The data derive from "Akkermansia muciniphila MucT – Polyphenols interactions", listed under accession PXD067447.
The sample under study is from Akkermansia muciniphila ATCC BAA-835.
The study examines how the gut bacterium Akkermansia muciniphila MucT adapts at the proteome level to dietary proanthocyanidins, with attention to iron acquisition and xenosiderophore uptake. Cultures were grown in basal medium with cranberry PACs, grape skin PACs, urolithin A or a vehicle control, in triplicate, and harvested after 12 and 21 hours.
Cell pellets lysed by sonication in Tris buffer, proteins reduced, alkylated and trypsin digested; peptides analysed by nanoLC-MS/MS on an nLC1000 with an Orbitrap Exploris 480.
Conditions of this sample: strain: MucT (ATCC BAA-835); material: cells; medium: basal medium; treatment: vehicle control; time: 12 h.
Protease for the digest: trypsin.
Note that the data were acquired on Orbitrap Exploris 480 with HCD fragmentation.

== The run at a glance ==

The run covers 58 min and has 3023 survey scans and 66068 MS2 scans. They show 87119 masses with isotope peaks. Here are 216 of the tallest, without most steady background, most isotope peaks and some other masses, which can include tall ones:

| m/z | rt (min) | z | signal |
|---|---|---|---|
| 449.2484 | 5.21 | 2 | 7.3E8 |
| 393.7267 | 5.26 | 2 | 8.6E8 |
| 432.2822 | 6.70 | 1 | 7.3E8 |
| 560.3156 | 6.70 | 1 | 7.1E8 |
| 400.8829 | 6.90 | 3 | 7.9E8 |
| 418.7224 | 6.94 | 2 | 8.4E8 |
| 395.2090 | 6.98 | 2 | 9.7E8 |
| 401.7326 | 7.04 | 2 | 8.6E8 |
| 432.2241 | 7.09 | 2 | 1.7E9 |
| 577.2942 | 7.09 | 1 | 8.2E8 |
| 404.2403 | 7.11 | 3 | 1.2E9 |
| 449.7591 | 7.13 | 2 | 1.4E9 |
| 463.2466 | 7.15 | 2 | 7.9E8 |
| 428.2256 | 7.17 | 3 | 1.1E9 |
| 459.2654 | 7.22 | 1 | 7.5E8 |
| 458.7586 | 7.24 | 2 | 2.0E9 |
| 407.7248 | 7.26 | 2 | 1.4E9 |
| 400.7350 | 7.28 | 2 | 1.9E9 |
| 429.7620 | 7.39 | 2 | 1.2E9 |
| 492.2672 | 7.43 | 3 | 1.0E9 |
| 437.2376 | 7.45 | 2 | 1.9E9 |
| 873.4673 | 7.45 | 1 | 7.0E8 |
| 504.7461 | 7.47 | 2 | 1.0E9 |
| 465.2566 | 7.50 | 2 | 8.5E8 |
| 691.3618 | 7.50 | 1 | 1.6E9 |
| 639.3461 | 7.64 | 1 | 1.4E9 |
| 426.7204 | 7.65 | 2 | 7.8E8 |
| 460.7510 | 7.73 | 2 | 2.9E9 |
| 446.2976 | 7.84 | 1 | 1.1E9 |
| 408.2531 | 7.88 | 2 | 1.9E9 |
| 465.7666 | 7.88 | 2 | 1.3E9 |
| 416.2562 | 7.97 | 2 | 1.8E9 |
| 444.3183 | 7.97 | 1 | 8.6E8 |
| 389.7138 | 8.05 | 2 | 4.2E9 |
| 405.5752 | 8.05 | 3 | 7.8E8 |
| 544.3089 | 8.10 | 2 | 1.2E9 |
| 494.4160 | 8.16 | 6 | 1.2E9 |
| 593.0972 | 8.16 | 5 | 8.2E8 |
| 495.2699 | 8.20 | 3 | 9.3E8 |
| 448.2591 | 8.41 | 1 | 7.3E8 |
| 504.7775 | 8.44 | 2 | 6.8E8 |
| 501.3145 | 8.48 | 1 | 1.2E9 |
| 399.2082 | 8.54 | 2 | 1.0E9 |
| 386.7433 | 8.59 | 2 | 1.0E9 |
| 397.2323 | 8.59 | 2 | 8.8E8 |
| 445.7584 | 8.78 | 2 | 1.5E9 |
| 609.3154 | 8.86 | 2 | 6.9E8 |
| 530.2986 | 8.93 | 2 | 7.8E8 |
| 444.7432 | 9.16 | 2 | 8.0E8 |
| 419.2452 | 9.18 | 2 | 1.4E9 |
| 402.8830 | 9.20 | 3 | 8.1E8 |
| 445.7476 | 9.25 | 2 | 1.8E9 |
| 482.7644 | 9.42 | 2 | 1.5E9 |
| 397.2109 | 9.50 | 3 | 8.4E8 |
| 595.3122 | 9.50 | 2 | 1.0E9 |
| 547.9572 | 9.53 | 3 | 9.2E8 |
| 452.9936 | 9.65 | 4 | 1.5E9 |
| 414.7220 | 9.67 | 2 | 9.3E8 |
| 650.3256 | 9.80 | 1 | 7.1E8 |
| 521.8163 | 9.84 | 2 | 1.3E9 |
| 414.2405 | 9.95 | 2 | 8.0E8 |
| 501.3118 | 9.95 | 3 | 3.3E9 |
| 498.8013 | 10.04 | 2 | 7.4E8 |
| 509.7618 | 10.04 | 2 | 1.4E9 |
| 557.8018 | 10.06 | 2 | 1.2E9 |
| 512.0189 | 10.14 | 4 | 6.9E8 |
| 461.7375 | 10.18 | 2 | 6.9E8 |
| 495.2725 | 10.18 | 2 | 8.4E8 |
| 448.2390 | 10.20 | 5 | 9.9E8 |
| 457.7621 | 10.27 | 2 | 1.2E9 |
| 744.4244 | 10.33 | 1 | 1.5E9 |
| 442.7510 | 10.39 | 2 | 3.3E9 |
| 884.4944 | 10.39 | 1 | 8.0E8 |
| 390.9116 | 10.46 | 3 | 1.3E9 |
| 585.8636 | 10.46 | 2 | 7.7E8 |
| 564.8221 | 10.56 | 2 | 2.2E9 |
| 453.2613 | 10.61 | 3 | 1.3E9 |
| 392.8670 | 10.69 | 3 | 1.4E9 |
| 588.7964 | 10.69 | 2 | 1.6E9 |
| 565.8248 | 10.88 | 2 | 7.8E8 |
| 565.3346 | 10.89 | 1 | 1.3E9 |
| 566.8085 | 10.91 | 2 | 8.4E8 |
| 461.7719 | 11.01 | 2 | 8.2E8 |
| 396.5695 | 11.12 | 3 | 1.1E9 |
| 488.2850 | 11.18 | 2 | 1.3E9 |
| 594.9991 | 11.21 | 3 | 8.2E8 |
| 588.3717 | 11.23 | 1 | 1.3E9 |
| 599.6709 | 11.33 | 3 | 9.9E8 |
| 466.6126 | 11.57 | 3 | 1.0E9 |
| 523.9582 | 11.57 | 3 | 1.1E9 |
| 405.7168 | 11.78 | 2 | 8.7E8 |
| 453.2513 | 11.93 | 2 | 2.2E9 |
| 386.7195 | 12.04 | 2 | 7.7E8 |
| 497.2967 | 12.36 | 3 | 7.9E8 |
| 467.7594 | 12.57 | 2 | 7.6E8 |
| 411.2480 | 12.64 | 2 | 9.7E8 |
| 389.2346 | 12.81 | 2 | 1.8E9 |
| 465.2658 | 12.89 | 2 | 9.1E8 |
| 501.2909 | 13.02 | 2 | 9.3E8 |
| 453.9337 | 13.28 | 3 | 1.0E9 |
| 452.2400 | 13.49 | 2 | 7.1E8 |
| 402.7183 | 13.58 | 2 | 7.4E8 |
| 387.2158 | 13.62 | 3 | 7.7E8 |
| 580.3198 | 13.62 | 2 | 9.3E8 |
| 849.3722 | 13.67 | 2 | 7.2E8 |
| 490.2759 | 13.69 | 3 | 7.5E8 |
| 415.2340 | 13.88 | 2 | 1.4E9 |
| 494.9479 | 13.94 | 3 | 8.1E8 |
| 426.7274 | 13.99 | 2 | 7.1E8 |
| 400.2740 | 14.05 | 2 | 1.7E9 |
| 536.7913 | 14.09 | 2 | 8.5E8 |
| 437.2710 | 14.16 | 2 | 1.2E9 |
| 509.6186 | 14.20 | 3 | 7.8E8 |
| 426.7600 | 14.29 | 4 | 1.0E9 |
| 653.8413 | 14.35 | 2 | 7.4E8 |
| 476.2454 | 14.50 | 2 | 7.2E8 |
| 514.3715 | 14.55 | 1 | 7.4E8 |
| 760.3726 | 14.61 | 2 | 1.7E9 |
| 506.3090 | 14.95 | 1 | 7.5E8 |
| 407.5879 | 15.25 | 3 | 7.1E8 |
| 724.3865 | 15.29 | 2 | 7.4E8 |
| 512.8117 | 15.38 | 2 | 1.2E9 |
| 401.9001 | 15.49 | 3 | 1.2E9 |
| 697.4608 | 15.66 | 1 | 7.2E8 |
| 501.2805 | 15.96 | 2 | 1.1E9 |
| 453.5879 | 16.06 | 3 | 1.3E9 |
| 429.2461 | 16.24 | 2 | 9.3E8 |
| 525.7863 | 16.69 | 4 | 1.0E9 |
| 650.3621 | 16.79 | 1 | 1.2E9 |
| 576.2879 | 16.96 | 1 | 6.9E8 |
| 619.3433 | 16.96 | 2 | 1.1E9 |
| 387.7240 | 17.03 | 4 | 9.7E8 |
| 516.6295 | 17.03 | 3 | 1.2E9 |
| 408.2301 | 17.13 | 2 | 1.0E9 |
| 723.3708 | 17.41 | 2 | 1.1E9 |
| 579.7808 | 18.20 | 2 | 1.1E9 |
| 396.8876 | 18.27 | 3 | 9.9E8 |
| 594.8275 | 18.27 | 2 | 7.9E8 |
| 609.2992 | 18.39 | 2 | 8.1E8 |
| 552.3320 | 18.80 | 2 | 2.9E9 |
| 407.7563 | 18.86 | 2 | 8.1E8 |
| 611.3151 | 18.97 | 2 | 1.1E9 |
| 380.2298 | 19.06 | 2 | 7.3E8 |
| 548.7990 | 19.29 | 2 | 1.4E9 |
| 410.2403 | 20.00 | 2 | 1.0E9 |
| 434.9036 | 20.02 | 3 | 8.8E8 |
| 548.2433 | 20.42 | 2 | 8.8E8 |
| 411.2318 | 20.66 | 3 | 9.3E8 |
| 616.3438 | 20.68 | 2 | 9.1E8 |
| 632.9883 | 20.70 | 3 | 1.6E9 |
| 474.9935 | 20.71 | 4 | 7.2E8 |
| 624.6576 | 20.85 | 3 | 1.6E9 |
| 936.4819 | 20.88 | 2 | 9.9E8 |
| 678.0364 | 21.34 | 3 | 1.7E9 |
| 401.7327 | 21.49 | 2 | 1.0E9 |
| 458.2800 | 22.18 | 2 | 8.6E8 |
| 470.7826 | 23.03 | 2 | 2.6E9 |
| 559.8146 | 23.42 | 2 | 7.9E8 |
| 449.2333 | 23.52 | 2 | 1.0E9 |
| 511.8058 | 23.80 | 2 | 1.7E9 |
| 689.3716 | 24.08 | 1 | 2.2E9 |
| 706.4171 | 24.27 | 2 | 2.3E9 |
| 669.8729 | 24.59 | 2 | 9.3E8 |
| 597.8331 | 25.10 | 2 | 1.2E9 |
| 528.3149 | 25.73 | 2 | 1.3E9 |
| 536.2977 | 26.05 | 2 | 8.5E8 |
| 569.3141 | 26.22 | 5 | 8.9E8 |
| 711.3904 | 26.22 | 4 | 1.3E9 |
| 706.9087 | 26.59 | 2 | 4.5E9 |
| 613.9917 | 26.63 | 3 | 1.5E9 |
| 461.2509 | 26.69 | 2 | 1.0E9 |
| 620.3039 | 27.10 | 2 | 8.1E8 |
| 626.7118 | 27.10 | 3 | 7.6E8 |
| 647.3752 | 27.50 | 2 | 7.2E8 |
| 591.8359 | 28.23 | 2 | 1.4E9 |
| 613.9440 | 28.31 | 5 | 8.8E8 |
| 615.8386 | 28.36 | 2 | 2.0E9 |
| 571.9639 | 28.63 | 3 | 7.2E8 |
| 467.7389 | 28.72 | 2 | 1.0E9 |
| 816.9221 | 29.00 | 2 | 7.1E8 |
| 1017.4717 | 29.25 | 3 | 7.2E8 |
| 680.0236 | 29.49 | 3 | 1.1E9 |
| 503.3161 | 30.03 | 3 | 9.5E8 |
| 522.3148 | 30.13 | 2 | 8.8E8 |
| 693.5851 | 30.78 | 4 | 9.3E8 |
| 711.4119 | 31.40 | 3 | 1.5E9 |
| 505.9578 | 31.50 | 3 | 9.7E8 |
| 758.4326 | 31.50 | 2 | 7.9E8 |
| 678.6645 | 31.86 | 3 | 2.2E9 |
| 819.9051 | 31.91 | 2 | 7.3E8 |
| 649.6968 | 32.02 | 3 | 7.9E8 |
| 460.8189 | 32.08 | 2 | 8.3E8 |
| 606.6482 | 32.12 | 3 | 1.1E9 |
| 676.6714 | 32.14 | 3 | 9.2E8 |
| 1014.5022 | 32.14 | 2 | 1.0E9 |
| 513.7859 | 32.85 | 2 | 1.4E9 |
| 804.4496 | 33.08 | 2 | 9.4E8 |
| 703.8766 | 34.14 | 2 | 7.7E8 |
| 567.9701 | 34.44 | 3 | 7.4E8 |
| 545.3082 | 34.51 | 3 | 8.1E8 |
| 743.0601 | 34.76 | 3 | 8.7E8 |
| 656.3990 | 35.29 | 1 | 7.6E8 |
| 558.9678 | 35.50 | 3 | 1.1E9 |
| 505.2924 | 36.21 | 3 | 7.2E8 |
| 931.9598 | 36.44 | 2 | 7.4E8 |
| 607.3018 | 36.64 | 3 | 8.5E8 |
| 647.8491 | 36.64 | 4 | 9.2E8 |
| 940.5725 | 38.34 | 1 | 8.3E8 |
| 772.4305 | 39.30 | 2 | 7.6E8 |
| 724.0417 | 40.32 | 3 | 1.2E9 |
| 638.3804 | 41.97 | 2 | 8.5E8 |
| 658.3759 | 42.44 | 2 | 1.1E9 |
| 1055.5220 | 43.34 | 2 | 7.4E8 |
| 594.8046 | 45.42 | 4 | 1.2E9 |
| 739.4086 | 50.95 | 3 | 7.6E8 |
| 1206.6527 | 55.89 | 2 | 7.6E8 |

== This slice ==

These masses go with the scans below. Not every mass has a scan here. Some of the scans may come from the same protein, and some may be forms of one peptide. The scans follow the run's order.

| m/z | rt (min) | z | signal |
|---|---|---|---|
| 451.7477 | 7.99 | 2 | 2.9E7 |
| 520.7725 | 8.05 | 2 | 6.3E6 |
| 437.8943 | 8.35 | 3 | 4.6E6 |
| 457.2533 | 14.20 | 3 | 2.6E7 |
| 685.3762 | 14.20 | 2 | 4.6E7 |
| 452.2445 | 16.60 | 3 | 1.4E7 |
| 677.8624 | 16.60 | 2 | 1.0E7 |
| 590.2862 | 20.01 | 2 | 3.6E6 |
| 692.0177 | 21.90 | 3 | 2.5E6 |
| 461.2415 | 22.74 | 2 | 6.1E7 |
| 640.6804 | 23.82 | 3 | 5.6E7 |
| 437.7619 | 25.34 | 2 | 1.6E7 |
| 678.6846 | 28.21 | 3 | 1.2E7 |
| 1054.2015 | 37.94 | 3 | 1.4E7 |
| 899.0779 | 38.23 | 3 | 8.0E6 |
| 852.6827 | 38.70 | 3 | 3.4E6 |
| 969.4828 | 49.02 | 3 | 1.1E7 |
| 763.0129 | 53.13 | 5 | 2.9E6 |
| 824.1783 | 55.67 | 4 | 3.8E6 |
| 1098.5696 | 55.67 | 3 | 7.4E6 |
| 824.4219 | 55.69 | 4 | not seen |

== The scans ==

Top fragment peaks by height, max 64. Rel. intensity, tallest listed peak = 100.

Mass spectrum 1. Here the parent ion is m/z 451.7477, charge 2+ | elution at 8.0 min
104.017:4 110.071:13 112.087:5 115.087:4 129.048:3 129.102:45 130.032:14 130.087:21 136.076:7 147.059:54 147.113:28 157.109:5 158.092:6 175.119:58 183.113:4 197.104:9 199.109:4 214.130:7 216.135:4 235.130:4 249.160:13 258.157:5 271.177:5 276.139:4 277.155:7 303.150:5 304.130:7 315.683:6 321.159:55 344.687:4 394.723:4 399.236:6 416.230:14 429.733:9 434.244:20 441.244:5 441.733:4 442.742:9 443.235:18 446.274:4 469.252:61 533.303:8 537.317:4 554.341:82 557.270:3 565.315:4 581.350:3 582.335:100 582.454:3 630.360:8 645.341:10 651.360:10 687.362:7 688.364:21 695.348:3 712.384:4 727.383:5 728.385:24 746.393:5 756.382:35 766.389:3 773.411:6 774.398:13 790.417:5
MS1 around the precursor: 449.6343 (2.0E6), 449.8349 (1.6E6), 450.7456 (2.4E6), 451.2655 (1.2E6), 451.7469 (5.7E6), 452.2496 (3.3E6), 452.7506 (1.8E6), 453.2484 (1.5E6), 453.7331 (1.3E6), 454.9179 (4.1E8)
Ions assigned:
| m/z | ion |
|---|---|
| 112.087 | Imm-R-NH3 |
| 129.102 | y1-H2O |
| 130.087 | y1-NH3 |
| 147.113 | y1 |
| 199.109 | int. TP |
| 235.130 | b4++ |
| 258.157 | b2 |
| 303.150 | y2-H2O |
| 304.130 | y2-NH3 |
| 321.159 | y2 |
| 416.230 | y3-H2O |
| 434.244 | y3 |
| 442.742 | prec-H2O++ |
| 443.235 | prec-NH3++ |
| 469.252 | b4 |
| 554.341 | a5 |
| 565.315 | b5-NH3 |
| 582.335 | b5 |
| 645.341 | y5 |
| 728.385 | a6 |
| 746.393 | y6 |
| 756.382 | b6 |
Proposed sequence: RTPNIC[+71.0371]K
Conf.: 0.90
Source protein: Dihydroxy-acid dehydratase (ilvD, B2UR52)

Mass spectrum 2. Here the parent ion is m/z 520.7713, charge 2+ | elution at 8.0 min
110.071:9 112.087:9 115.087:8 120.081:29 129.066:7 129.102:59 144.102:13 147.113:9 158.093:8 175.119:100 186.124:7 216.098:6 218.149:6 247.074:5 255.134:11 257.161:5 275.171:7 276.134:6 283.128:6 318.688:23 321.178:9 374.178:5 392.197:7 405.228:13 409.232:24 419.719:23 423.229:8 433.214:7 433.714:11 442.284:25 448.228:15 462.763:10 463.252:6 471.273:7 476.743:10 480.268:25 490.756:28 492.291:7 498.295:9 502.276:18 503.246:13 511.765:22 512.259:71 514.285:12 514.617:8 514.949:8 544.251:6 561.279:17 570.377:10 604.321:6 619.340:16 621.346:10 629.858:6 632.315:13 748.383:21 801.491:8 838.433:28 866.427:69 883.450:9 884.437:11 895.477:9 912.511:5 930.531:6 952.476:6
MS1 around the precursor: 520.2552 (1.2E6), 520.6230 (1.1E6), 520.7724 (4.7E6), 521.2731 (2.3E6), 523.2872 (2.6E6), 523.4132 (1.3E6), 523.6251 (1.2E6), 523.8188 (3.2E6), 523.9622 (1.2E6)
Ions assigned:
| m/z | ion |
|---|---|
| 110.071 | Imm-H |
| 112.087 | Imm-R-NH3 |
| 120.081 | Imm-F |
| 129.066 | b2 |
| 158.093 | y1-NH3 |
| 175.119 | y1 |
| 276.134 | b3 |
| 318.688 | y5++ |
| 409.232 | y3 |
| 433.714 | b8++ |
| 448.228 | y7-NH3++ |
| 476.743 | y8-NH3++ |
| 480.268 | y4 |
| 511.765 | prec-H2O++ |
| 512.259 | prec-NH3++ |
| 544.251 | b5-NH3 |
| 561.279 | b5 |
| 604.321 | a6 |
| 619.340 | y5-NH3 |
| 632.315 | b6 |
| 748.383 | y6-NH3 |
| 838.433 | a8 |
| 866.427 | b8 |
| 952.476 | y8-NH3 |
Proposed sequence: AGFERAPHR
Conf.: 0.99
Source protein: Dihydroxy-acid dehydratase (ilvD, B2UR52)

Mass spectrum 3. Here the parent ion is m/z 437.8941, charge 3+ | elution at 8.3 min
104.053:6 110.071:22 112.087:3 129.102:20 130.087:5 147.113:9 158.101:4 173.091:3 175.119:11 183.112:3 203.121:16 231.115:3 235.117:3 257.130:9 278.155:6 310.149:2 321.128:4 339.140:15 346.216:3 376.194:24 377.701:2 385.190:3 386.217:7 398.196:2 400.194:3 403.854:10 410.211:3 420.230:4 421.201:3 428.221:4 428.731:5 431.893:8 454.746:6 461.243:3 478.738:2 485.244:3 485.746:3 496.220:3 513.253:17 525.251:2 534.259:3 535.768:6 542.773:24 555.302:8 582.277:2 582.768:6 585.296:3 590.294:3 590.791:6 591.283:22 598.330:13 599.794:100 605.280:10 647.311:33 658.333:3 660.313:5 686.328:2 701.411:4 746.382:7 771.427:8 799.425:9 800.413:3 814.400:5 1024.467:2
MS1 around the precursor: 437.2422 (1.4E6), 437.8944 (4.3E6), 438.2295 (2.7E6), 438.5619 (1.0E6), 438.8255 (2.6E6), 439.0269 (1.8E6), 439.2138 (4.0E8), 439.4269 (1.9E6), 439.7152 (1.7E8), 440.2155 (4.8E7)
Ions assigned:
| m/z | ion |
|---|---|
| 110.071 | Imm-H |
| 112.087 | Imm-R-NH3 |
| 175.119 | y1 |
| 257.130 | y4++ |
| 278.155 | b5++ |
| 321.128 | int. HSN-H2O |
| 339.140 | int. HSN |
| 376.194 | y3 |
| 431.893 | prec-H2O+++ |
| 485.746 | y8++ |
| 496.220 | y4-NH3 |
| 513.253 | y4 |
| 534.259 | y9-NH3++ |
| 542.773 | y9++ |
| 555.302 | b5 |
| 590.791 | y10-H2O++ |
| 591.283 | y10-NH3++ |
| 599.794 | y10++ |
| 660.313 | y5 |
| 771.427 | a7 |
| 799.425 | b7 |
| 814.400 | y7 |
Proposed sequence: INNRGPFHSNR
Conf.: 0.99
Source protein: Probable endolytic peptidoglycan transglycosylase RlpA (rlpA, B2UQM0)

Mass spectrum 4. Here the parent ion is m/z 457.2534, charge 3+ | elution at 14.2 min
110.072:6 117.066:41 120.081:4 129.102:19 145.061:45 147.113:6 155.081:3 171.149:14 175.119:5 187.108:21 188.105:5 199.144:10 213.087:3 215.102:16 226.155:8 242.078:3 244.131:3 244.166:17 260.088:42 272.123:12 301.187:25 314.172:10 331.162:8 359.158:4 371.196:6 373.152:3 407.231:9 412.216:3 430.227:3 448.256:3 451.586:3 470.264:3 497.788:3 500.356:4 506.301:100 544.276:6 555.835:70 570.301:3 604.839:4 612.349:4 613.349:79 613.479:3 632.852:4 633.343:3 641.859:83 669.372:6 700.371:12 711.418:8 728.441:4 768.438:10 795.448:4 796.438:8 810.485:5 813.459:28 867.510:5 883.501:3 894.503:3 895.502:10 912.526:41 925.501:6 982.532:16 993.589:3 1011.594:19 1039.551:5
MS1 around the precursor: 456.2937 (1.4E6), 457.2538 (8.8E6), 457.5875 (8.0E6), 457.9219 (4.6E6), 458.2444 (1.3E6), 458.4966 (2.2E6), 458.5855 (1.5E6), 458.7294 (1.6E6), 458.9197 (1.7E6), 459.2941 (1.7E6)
Ions assigned:
| m/z | ion |
|---|---|
| 117.066 | a2 |
| 129.102 | y1-H2O |
| 145.061 | b2 |
| 147.113 | y1 |
| 155.081 | int. GP |
| 171.149 | int. VV-CO |
| 187.108 | int. DV-CO |
| 199.144 | int. VV |
| 215.102 | int. DV |
| 226.155 | y2-H2O |
| 242.078 | b3-H2O |
| 244.166 | y2 |
| 260.088 | b3 |
| 272.123 | int. GDV |
| 301.187 | y3 |
| 314.172 | int. DVV |
| 331.162 | a4 |
| 359.158 | b4 |
| 407.231 | y7++ |
| 412.216 | y4-H2O |
| 430.227 | y4 |
| 448.256 | y8-NH3++ |
| 497.788 | y9-NH3++ |
| 506.301 | y9++ |
| 544.276 | y5 |
| 555.835 | y10++ |
| 604.839 | y11-NH3++ |
| 613.349 | y11++ |
| 632.852 | y12-H2O++ |
| 633.343 | y12-NH3++ |
| 641.859 | y12++ |
| 700.371 | y6 |
| 795.448 | y7-H2O |
| 796.438 | y7-NH3 |
| 813.459 | y7 |
| 895.502 | y8-NH3 |
| 912.526 | y8 |
| 993.589 | y9-H2O |
| 1011.594 | y9 |
Proposed sequence: SGDVVVIRNEGPK
Conf.: 0.99
Source protein: Dihydroxy-acid dehydratase (ilvD, B2UR52)

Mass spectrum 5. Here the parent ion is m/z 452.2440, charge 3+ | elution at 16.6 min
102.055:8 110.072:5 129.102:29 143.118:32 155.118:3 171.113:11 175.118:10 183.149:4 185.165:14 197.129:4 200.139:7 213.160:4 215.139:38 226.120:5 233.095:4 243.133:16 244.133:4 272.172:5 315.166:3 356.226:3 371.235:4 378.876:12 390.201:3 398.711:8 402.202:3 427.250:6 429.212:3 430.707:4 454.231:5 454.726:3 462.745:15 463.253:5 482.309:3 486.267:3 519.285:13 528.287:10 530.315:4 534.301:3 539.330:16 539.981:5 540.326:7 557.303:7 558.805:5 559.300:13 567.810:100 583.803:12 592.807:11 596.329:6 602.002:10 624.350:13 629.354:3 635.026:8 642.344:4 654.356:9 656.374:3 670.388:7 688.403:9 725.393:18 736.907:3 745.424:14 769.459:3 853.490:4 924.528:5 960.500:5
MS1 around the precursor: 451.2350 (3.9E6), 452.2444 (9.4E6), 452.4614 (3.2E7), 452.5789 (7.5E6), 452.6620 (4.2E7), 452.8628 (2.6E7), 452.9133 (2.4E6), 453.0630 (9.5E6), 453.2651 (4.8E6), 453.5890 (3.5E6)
Ions assigned:
| m/z | ion |
|---|---|
| 102.055 | Imm-E |
| 143.118 | a2 |
| 171.113 | b2 |
| 175.118 | y1 |
| 272.172 | y2 |
| 315.166 | int. KAD |
| 427.250 | y8++ |
| 482.309 | y4 |
| 519.285 | y10-H2O++ |
| 528.287 | y10++ |
| 539.330 | y5 |
| 583.803 | y11-H2O++ |
| 592.807 | y11++ |
| 642.344 | y12++ |
| 654.356 | y6 |
| 725.393 | y7 |
| 853.490 | y8 |
| 924.528 | y9 |
Proposed sequence: AVEMAKADGPLPR
Conf.: 0.99
Source protein: Dihydroxy-acid dehydratase (ilvD, B2UR52)

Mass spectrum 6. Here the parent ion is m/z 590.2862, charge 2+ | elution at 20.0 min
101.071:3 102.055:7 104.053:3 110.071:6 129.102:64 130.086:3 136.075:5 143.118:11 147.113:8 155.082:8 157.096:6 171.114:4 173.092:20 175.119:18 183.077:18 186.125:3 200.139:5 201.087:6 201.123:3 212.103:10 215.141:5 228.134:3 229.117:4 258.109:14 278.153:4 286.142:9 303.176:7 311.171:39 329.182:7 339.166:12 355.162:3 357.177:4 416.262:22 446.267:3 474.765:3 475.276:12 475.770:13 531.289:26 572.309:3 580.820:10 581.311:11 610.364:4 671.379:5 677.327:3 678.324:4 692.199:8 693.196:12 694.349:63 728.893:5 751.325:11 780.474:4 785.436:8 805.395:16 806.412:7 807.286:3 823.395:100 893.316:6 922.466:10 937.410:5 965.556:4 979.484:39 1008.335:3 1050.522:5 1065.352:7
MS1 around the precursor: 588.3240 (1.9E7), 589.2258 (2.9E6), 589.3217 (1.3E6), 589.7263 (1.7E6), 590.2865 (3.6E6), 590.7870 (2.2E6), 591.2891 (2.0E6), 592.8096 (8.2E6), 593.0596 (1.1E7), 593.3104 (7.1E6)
Ions assigned:
| m/z | ion |
|---|---|
| 101.071 | Imm-Q |
| 102.055 | a1 |
| 129.102 | int. GV-CO |
| 136.075 | Imm-Y |
| 157.096 | int. GV |
| 173.092 | a2 |
| 175.119 | y1 |
| 183.077 | b2-H2O |
| 201.087 | b2 |
| 201.123 | int. VE-CO |
| 228.134 | int. AGV |
| 229.117 | int. VE |
| 258.109 | b3 |
| 286.142 | int. GVE |
| 303.176 | y2 |
| 339.166 | b4-H2O |
| 357.177 | b4 |
| 416.262 | y3 |
| 531.289 | y4 |
| 677.327 | y5-NH3 |
| 694.349 | y5 |
| 823.395 | y6 |
| 922.466 | y7 |
| 979.484 | y8 |
| 1050.522 | y9 |
Proposed sequence: EAGVEYDLQR
Conf.: 0.99
Source protein: Dihydroxy-acid dehydratase (ilvD, B2UR52)
Probable second peptide in the scan: LTNAGLGLHVGK, charge 2, m/z 590.35; its peaks: y1 147.113, b2 215.141, b3 329.182, y6 610.364, y8 780.474, y10 965.556

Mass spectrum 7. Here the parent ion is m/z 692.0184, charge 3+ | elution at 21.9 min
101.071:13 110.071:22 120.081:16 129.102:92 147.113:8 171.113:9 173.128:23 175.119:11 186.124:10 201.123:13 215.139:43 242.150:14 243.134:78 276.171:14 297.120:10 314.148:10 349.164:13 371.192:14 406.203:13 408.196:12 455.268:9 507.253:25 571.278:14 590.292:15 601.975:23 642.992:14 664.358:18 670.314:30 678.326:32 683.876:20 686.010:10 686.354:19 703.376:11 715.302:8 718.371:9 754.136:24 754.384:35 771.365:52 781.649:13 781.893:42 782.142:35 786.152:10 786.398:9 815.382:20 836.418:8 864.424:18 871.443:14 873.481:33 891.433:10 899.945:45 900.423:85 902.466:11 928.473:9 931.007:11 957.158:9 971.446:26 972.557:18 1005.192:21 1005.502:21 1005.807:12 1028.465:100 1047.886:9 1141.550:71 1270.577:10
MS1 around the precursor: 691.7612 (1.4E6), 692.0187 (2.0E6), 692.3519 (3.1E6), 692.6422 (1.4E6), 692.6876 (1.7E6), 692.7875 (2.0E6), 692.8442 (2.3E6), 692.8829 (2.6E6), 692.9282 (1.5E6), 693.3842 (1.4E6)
Ions assigned:
| m/z | ion |
|---|---|
| 110.071 | Imm-H |
| 120.081 | Imm-F |
| 175.119 | y1 |
| 276.171 | b2 |
| 349.164 | y2 |
| 408.196 | y6++ |
| 642.992 | y16+++ |
| 678.326 | y5 |
| 686.010 | prec-H2O+++ |
| 815.382 | y6 |
| 864.424 | y14++ |
| 891.433 | y15-NH3++ |
| 899.945 | y15++ |
| 928.473 | y7 |
Proposed sequence: FKAGKINEEELHSLEC[+71.0371]R
Conf.: 0.40
Competing matches: anything else 0.60
Source protein: Dihydroxy-acid dehydratase (ilvD, B2UR52), if the peptide is right

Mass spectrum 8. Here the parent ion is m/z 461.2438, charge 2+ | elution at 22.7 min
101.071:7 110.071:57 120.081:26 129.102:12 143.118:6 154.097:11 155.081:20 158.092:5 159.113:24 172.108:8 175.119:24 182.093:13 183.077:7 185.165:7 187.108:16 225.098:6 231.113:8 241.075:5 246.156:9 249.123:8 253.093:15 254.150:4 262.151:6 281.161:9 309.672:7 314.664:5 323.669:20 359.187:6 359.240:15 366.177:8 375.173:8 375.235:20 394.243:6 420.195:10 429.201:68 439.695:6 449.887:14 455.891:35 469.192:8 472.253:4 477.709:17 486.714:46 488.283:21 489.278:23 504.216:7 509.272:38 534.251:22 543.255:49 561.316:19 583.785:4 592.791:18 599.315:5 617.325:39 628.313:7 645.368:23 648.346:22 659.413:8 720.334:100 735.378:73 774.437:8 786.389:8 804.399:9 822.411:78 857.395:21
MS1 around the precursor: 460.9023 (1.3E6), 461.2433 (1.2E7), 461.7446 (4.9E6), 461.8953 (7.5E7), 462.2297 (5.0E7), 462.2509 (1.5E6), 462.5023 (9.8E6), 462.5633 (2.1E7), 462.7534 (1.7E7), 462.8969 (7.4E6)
Ions assigned:
| m/z | ion |
|---|---|
| 158.092 | y1-NH3 |
| 159.113 | a2 |
| 175.119 | y1 |
| 187.108 | b2 |
| 262.151 | y2 |
| 281.161 | y4++ |
| 359.187 | y6-H2O++ |
| 375.235 | y3 |
| 561.316 | y4 |
| 648.346 | y5 |
| 735.378 | y6 |
| 804.399 | y7-H2O |
| 822.411 | y7 |
Proposed sequence: VSSSWLSR
Conf.: 0.99
Source protein: Dihydroxy-acid dehydratase (ilvD, B2UR52)
Probable second peptide in the scan: QAVLDHCEELAR, charge 3, m/z 461.89; its peaks: y2 246.156, y3 359.240, y4 488.283, y5 617.325, y6 720.334, y7 857.395

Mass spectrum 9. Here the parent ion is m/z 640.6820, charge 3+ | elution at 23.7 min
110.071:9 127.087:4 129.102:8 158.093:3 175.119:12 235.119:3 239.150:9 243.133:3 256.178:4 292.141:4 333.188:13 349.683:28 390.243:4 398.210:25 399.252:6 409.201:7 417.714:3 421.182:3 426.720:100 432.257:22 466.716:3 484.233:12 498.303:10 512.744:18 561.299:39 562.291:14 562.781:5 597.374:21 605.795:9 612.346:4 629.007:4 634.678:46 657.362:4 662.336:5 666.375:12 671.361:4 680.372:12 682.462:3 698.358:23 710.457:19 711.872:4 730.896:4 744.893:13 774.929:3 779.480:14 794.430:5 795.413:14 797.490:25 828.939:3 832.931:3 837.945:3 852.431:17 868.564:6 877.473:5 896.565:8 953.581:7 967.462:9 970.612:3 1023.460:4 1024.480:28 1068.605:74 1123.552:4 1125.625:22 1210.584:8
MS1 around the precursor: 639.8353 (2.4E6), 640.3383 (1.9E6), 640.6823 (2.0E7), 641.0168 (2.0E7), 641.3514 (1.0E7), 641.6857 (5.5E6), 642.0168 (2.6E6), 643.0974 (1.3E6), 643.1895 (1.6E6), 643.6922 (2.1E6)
Ions assigned:
| m/z | ion |
|---|---|
| 110.071 | Imm-H |
| 158.093 | y1-NH3 |
| 175.119 | y1 |
| 235.119 | int. PH |
| 239.150 | b2-NH3 |
| 243.133 | int. LE |
| 256.178 | b2 |
| 292.141 | int. GPH |
| 333.188 | y3 |
| 349.683 | y6++ |
| 390.243 | b7-H2O++ |
| 398.210 | y7++ |
| 399.252 | b7++ |
| 417.714 | y8-H2O++ |
| 421.182 | int. GPHE |
| 426.720 | y8++ |
| 432.257 | y4 |
| 484.233 | y9++ |
| 498.303 | b4 |
| 512.744 | y10++ |
| 561.299 | y5 |
| 597.374 | b5 |
| 605.795 | y12++ |
| 634.678 | prec-H2O+++ |
| 662.336 | y13++ |
| 671.361 | b13-H2O++ |
| 680.372 | b13++ |
| 682.462 | a6 |
| 698.358 | y6 |
| 710.457 | b6 |
| 711.872 | y14++ |
| 744.893 | b14++ |
| 779.480 | b7-H2O |
| 794.430 | b15++ |
| 795.413 | y7 |
| 797.490 | b7 |
| 828.939 | b16-H2O++ |
| 832.931 | y16++ |
| 837.945 | b16++ |
| 852.431 | y8 |
| 868.564 | a8 |
| 896.565 | b8 |
| 953.581 | b9 |
| 967.462 | y9 |
| 1024.480 | y10 |
| 1068.605 | b10 |
| 1123.552 | y11 |
| 1125.625 | b11 |
| 1210.584 | y12 |
Proposed sequence: VRLEVISVGDGPHEVSAR
Conf.: 0.99
Source protein: Probable endolytic peptidoglycan transglycosylase RlpA (rlpA, B2UQM0)

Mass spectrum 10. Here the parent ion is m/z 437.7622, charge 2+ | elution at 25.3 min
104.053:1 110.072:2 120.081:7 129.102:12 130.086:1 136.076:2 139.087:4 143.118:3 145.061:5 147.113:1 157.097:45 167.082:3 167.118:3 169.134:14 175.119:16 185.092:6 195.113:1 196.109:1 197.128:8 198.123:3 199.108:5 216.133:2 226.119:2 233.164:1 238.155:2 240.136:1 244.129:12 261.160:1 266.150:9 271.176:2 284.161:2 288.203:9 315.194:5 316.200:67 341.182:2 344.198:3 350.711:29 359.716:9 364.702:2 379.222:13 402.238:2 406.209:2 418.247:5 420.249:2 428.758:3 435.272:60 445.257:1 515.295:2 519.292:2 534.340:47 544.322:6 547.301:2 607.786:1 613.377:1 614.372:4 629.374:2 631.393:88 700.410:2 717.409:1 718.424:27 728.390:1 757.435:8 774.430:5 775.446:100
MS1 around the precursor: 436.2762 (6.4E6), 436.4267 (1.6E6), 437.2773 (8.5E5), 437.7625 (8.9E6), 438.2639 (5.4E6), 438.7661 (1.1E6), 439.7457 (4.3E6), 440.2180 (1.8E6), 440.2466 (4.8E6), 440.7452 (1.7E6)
Ions assigned:
| m/z | ion |
|---|---|
| 120.081 | Imm-F |
| 129.102 | a2 |
| 139.087 | b2-H2O |
| 145.061 | int. GS |
| 157.097 | b2 |
| 167.082 | int. SP-H2O |
| 169.134 | int. PV-CO |
| 175.119 | y1 |
| 185.092 | int. SP |
| 197.128 | int. PV |
| 216.133 | a3 |
| 226.119 | b3-H2O |
| 233.164 | int. FL-CO |
| 244.129 | b3 |
| 261.160 | int. FL |
| 266.150 | int. SPV-H2O |
| 271.176 | y2-NH3 |
| 284.161 | int. SPV |
| 288.203 | y2 |
| 316.200 | y5++ |
| 341.182 | b4 |
| 344.198 | int. PVF |
| 350.711 | y6-H2O++ |
| 359.716 | y6++ |
| 379.222 | y7-H2O++ |
| 418.247 | y3-NH3 |
| 428.758 | prec-H2O++ |
| 435.272 | y3 |
| 534.340 | y4 |
| 614.372 | y5-NH3 |
| 631.393 | y5 |
| 700.410 | b7 |
| 718.424 | y6 |
| 757.435 | y7-H2O |
| 775.446 | y7 |
Proposed sequence: VGSPVFLR
Conf.: 0.99
Source protein: 2-dehydro-3-deoxyphosphooctonate aldolase (CXT95_07210, A0AAX0WL44)

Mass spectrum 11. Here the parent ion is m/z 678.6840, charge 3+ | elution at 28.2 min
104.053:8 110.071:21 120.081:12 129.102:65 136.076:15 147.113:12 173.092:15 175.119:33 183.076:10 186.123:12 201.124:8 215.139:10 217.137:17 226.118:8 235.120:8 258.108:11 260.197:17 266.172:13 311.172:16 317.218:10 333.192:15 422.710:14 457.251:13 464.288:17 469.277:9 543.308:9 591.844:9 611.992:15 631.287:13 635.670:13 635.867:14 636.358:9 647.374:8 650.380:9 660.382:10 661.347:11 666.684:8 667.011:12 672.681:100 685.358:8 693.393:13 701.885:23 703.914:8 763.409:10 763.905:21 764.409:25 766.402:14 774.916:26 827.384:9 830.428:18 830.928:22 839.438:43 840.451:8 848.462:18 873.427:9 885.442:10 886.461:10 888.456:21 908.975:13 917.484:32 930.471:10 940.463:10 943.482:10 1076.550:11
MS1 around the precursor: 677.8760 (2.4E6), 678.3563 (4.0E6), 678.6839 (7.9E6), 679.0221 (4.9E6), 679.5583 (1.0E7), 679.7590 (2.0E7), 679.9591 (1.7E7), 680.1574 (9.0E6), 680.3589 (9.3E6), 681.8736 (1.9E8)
Ions assigned:
| m/z | ion |
|---|---|
| 136.076 | Imm-Y |
| 173.092 | a2 |
| 175.119 | y1 |
| 183.076 | b2-H2O |
| 258.108 | b3 |
| 266.172 | y4++ |
| 611.992 | y15+++ |
| 635.670 | y16+++ |
| 635.867 | y10++ |
| 672.681 | prec-H2O+++ |
| 766.402 | y12-NH3++ |
| 774.916 | y12++ |
| 830.428 | y13-H2O++ |
| 830.928 | y13-NH3++ |
| 839.438 | y13++ |
| 908.975 | y15-NH3++ |
| 917.484 | y15++ |
| 930.471 | b16++ |
Proposed sequence: EAGVEYDLQRINDISRR
Conf.: 0.99
Source protein: Dihydroxy-acid dehydratase (ilvD, B2UR52)

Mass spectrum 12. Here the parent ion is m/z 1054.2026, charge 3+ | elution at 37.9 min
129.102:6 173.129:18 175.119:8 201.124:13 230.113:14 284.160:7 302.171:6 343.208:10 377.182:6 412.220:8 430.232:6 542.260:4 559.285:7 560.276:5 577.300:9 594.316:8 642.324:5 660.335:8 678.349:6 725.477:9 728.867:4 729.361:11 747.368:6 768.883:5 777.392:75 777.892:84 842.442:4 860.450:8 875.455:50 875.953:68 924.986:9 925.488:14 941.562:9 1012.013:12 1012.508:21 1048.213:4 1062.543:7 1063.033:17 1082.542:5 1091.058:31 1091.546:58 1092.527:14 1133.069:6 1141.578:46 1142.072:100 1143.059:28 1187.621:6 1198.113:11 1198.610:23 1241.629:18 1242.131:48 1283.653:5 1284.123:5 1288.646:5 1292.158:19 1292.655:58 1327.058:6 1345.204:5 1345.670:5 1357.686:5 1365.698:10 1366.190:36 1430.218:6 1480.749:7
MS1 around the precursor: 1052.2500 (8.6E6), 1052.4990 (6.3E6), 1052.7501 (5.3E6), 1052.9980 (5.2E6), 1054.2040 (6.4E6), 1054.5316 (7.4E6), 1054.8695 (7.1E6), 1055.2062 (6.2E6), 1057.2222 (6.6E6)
Ions assigned: no ion series assigned
Proposed sequence: no reliable match

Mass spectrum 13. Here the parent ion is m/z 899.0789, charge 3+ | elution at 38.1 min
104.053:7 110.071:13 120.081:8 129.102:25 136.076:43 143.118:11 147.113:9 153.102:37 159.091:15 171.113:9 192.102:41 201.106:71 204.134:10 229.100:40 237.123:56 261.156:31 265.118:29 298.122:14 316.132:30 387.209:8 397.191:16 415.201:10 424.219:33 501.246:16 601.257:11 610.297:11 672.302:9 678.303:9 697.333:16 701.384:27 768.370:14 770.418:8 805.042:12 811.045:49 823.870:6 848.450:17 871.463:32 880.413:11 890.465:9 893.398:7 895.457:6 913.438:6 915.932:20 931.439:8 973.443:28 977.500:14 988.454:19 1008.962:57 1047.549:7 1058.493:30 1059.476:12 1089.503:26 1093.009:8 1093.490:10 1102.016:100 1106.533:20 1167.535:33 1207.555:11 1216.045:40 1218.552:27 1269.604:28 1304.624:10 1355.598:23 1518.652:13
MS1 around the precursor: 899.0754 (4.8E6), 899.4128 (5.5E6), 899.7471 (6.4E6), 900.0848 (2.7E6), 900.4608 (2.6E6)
Ions assigned:
| m/z | ion |
|---|---|
| 104.053 | Imm-M |
| 110.071 | Imm-H |
| 129.102 | y1-H2O |
| 136.076 | Imm-Y |
| 143.118 | int. VA-CO |
| 147.113 | y1 |
| 159.091 | Imm-W |
| 171.113 | int. VA |
| 201.106 | int. PM-CO |
| 204.134 | y2 |
| 229.100 | int. PM |
| 237.123 | a2 |
| 261.156 | y3 |
| 265.118 | b2 |
| 298.122 | int. PMS-H2O |
| 316.132 | int. PMS |
| 415.201 | int. PMSV |
| 424.219 | y4 |
| 601.257 | y11-NH3++ |
| 610.297 | y5 |
| 678.303 | y12++ |
| 697.333 | y6 |
| 768.370 | y7 |
| 811.045 | y22+++ |
| 823.870 | y14++ |
| 880.413 | y15++ |
| 893.398 | prec-NH3+++ |
| 913.438 | y8-H2O |
| 915.932 | y16++ |
| 931.439 | y8 |
| 973.443 | y17++ |
| 988.454 | y9 |
| 1008.962 | y18++ |
| 1058.493 | y19++ |
| 1089.503 | y10 |
| 1093.009 | y20-H2O++ |
| 1093.490 | y20-NH3++ |
| 1102.016 | y20++ |
| 1167.535 | y21++ |
| 1207.555 | y22-NH3++ |
| 1216.045 | y22++ |
| 1218.552 | y11 |
| 1355.598 | y12 |
| 1518.652 | y13 |
Proposed sequence: YTPMSVADALQYHETGYASWYGGK
Conf.: 0.99
Source protein: Probable endolytic peptidoglycan transglycosylase RlpA (rlpA, B2UQM0)

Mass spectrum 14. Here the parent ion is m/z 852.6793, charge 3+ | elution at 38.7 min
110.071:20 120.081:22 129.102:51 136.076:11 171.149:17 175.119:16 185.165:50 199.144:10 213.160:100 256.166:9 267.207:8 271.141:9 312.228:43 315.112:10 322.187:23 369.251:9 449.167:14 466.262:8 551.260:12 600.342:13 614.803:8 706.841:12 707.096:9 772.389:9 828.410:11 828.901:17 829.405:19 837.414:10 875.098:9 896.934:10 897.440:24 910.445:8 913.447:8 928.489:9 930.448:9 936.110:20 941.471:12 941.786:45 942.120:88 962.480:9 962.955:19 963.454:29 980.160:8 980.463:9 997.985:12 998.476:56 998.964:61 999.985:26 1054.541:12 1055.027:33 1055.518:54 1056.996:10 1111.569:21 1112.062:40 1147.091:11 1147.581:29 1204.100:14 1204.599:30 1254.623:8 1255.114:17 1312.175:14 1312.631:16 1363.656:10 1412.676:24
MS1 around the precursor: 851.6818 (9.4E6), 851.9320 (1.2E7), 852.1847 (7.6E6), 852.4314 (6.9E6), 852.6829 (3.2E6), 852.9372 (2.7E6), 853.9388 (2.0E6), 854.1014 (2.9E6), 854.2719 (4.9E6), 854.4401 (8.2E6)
Ions assigned: no ion series assigned
Proposed sequence: no confident match

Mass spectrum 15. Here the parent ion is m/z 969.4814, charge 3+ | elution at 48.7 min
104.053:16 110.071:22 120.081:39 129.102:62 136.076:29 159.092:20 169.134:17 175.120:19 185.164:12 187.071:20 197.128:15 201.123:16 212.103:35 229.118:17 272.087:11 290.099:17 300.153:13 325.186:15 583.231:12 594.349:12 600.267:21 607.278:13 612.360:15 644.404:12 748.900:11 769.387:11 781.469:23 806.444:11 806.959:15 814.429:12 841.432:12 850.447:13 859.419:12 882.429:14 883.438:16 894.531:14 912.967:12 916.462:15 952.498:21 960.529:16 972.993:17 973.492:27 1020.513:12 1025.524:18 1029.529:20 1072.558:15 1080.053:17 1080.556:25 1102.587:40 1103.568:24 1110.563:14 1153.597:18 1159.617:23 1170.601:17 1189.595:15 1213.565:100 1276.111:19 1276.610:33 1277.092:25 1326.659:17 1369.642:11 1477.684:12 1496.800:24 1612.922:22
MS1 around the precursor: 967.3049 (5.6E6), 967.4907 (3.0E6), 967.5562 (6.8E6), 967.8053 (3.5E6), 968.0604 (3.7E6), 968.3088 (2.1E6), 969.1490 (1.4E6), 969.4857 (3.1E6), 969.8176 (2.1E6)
Ions assigned:
| m/z | ion |
|---|---|
| 104.053 | Imm-M |
| 110.071 | Imm-H |
| 120.081 | Imm-F |
| 175.120 | y1 |
| 187.071 | b2 |
| 300.153 | b3 |
| 583.231 | b6-NH3 |
| 600.267 | b6 |
| 644.404 | y6 |
| 748.900 | y15++ |
| 781.469 | y7 |
| 814.429 | y16++ |
| 841.432 | y17-NH3++ |
| 972.993 | y19++ |
| 973.492 | y19++ isotope |
| 1020.513 | y20-H2O++ |
| 1029.529 | y20++ |
| 1080.053 | y21++ |
| 1080.556 | y21++ isotope |
| 1153.597 | y22++ |
| 1496.800 | y15 |
Proposed sequence: DAIDNAFTIDMAMGGSSNTVLHTLAIAR isolated at M+1
Conf.: 0.90
Source protein: Dihydroxy-acid dehydratase (ilvD, B2UR52)

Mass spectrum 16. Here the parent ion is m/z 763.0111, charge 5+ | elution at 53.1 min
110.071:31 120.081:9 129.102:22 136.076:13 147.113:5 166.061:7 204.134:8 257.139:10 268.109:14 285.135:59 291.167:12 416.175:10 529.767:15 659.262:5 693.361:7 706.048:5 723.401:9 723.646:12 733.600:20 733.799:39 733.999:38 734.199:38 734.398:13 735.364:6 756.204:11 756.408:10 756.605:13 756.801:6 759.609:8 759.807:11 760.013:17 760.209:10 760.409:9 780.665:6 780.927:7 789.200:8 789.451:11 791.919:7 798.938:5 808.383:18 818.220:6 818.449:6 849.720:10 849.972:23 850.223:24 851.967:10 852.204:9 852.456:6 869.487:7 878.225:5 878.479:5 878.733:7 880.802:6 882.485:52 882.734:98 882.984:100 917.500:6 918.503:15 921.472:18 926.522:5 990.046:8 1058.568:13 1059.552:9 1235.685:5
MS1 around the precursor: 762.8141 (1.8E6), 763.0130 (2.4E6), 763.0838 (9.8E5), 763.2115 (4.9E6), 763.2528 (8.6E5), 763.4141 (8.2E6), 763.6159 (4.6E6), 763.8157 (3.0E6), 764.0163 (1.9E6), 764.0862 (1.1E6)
Ions assigned:
| m/z | ion |
|---|---|
| 110.071 | Imm-H |
| 120.081 | Imm-F |
| 129.102 | y1-H2O |
| 147.113 | y1 |
| 204.134 | y2 |
| 257.139 | a2 |
| 285.135 | b2 |
| 291.167 | y3 |
| 416.175 | b3 |
| 529.767 | y10++ |
| 659.262 | b5 |
| 693.361 | y7 |
| 706.048 | y20+++ |
| 733.600 | y35^5 |
| 733.799 | y35^5 isotope |
| 733.999 | y35^5 2nd isotope |
| 734.199 | y35^5 3rd isotope |
| 735.364 | b14++ |
| 759.609 | prec-NH3^5 |
| 759.807 | prec-NH3^5 isotope |
| 760.013 | prec-NH3^5 2nd isotope |
| 760.209 | prec-NH3^5 3rd isotope |
| 791.919 | b15++ |
| 808.383 | y8 |
| 880.802 | b25+++ |
| 918.503 | b26+++ |
| 921.472 | y9 |
| 990.046 | y19++ |
| 1058.568 | y20++ |
Proposed sequence: FHMQDVLRAGGVSAIIHEIARIPGALHLDAMTVSGK
Conf.: 0.90
Source protein: Dihydroxy-acid dehydratase (ilvD, B2UR52)

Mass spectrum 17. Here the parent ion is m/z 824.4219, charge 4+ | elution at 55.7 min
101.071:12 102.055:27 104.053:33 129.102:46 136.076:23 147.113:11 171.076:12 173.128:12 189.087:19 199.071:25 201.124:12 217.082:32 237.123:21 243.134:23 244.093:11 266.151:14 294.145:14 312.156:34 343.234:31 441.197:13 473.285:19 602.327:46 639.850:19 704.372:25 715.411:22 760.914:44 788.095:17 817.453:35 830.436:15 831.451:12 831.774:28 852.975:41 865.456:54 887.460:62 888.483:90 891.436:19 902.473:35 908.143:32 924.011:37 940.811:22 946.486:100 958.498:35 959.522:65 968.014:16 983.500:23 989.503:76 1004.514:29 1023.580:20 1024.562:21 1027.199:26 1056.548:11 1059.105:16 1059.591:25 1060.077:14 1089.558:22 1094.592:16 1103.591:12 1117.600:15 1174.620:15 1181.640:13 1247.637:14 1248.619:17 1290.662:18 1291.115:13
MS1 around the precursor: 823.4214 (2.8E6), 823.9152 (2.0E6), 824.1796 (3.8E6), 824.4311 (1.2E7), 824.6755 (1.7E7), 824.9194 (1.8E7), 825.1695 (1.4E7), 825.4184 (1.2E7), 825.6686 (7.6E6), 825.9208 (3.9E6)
Ions assigned:
| m/z | ion |
|---|---|
| 101.071 | Imm-Q |
| 102.055 | Imm-E |
| 104.053 | Imm-M |
| 136.076 | Imm-Y |
| 189.087 | a2 |
| 199.071 | b2-H2O |
| 217.082 | b2 |
| 244.093 | int. AGD |
| 473.285 | y4 |
| 602.327 | y5 |
| 715.411 | y6 |
| 830.436 | y7 |
| 887.460 | y8 |
| 891.436 | b7 |
| 902.473 | y17-H2O++ |
| 958.498 | y9 |
| 968.014 | b17++ |
| 1004.514 | b8 |
| 1024.562 | b18++ |
| 1060.077 | b19++ |
| 1089.558 | y21++ |
| 1094.592 | b20-H2O++ |
| 1103.591 | b20++ |
| 1117.600 | b9 |
| 1174.620 | b10 |
| 1290.662 | b24++ |
Proposed sequence: SEYIRNQILGIADN[+0.9840]FKALASMAGDIEQVAR
Conf.: 0.90
Source protein: Phosphoheptose isomerase (gmhA, B2UNE0)

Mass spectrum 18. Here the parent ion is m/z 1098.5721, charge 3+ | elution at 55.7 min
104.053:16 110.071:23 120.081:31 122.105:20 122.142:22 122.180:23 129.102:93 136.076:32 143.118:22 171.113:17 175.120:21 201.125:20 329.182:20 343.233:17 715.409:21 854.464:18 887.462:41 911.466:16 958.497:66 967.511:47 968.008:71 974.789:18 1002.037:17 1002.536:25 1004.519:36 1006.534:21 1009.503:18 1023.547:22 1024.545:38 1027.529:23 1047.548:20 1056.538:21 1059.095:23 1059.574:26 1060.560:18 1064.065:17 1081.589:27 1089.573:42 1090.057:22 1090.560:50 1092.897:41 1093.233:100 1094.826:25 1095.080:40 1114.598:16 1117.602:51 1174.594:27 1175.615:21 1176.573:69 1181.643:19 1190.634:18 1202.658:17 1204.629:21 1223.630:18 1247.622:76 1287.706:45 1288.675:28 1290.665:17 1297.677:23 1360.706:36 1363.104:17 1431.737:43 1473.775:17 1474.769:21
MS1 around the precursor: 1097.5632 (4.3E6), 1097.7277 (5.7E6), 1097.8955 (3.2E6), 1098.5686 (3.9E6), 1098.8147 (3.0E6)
Compared with scan 17, this peptide measures about 0.96 Da lighter. Shared peaks include that scan's b8, b9, y6, y8 and y9. Moved by the same mass, divided by the ion's charge: scan 17's b17++ to 967.511, b19++ to 1059.574.
Ions assigned:
| m/z | ion |
|---|---|
| 104.053 | Imm-M |
| 120.081 | Imm-F |
| 136.076 | Imm-Y |
| 175.120 | y1 |
| 715.409 | y6 |
| 887.462 | y8 |
| 958.497 | y9 |
| 967.511 | b17++ |
| 968.008 | b17++ isotope |
| 1004.519 | b8 |
| 1059.574 | b19++ |
| 1060.560 | y20++ |
| 1092.897 | prec-NH3+++ |
| 1093.233 | prec-NH3+++ isotope |
| 1117.602 | b9 |
| 1176.573 | y11 |
| 1223.630 | b23-H2O++ |
| 1247.622 | y12 |
| 1287.706 | b11 |
| 1360.706 | y13 |
| 1431.737 | y14 |
| 1473.775 | b13 |
| 1474.769 | b13 isotope |
Proposed sequence: SEYIRNQILGIADNFKALASMAGDIEQVAR
Conf.: 0.90
Source protein: Phosphoheptose isomerase (gmhA, B2UNE0)

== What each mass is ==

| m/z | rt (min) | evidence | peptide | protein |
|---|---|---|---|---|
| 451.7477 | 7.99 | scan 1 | RTPNIC[+71.0371]K | ilvD |
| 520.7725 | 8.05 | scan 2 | AGFERAPHR | ilvD |
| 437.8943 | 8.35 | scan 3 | INNRGPFHSNR | rlpA |
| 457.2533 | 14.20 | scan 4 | SGDVVVIRNEGPK | ilvD |
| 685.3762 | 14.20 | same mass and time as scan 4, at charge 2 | SGDVVVIRNEGPK | ilvD |
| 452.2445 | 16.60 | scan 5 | AVEMAKADGPLPR | ilvD |
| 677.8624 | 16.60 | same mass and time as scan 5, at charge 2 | AVEMAKADGPLPR | ilvD |
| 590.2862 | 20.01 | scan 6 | EAGVEYDLQR | ilvD |
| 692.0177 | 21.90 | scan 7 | FKAGKINEEELHSLEC[+71.0371]R (only a guess) | ilvD, if the peptide is right |
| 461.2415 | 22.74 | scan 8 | VSSSWLSR | ilvD |
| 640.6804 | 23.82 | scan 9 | VRLEVISVGDGPHEVSAR | rlpA |
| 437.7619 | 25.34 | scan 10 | VGSPVFLR | 2-dehydro-3-deoxyphosphooctonate aldolase (A0AAX0WL44) |
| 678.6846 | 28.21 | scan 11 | EAGVEYDLQRINDISRR | ilvD |
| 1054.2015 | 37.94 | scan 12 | no label | - |
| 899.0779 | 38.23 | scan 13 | YTPMSVADALQYHETGYASWYGGK | rlpA |
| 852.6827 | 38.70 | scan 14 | no label | - |
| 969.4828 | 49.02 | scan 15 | DAIDNAFTIDMAMGGSSNTVLHTLAIAR isolated at M+1 | ilvD |
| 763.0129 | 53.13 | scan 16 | FHMQDVLRAGGVSAIIHEIARIPGALHLDAMTVSGK | ilvD |
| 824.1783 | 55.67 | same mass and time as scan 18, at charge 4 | SEYIRNQILGIADNFKALASMAGDIEQVAR | gmhA |
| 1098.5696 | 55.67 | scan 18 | SEYIRNQILGIADNFKALASMAGDIEQVAR | gmhA |
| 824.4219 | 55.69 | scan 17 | SEYIRNQILGIADN[+0.9840]FKALASMAGDIEQVAR | gmhA |

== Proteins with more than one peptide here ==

- Scans 1, 2, 4, 5, 6, 8, 11, 15 and 16: 9 peptides of Dihydroxy-acid dehydratase (ilvD, B2UR52). These scans cover residues 8-16, 236-248, 254-304, 311-346, 426-438 and 533-540 of its 558 residues. Scan 7 may belong here too.
- Scans 3, 9 and 13: 3 peptides of Probable endolytic peptidoglycan transglycosylase RlpA (rlpA, B2UQM0). These scans cover residues 55-78, 124-134 and 156-173 of its 173 residues.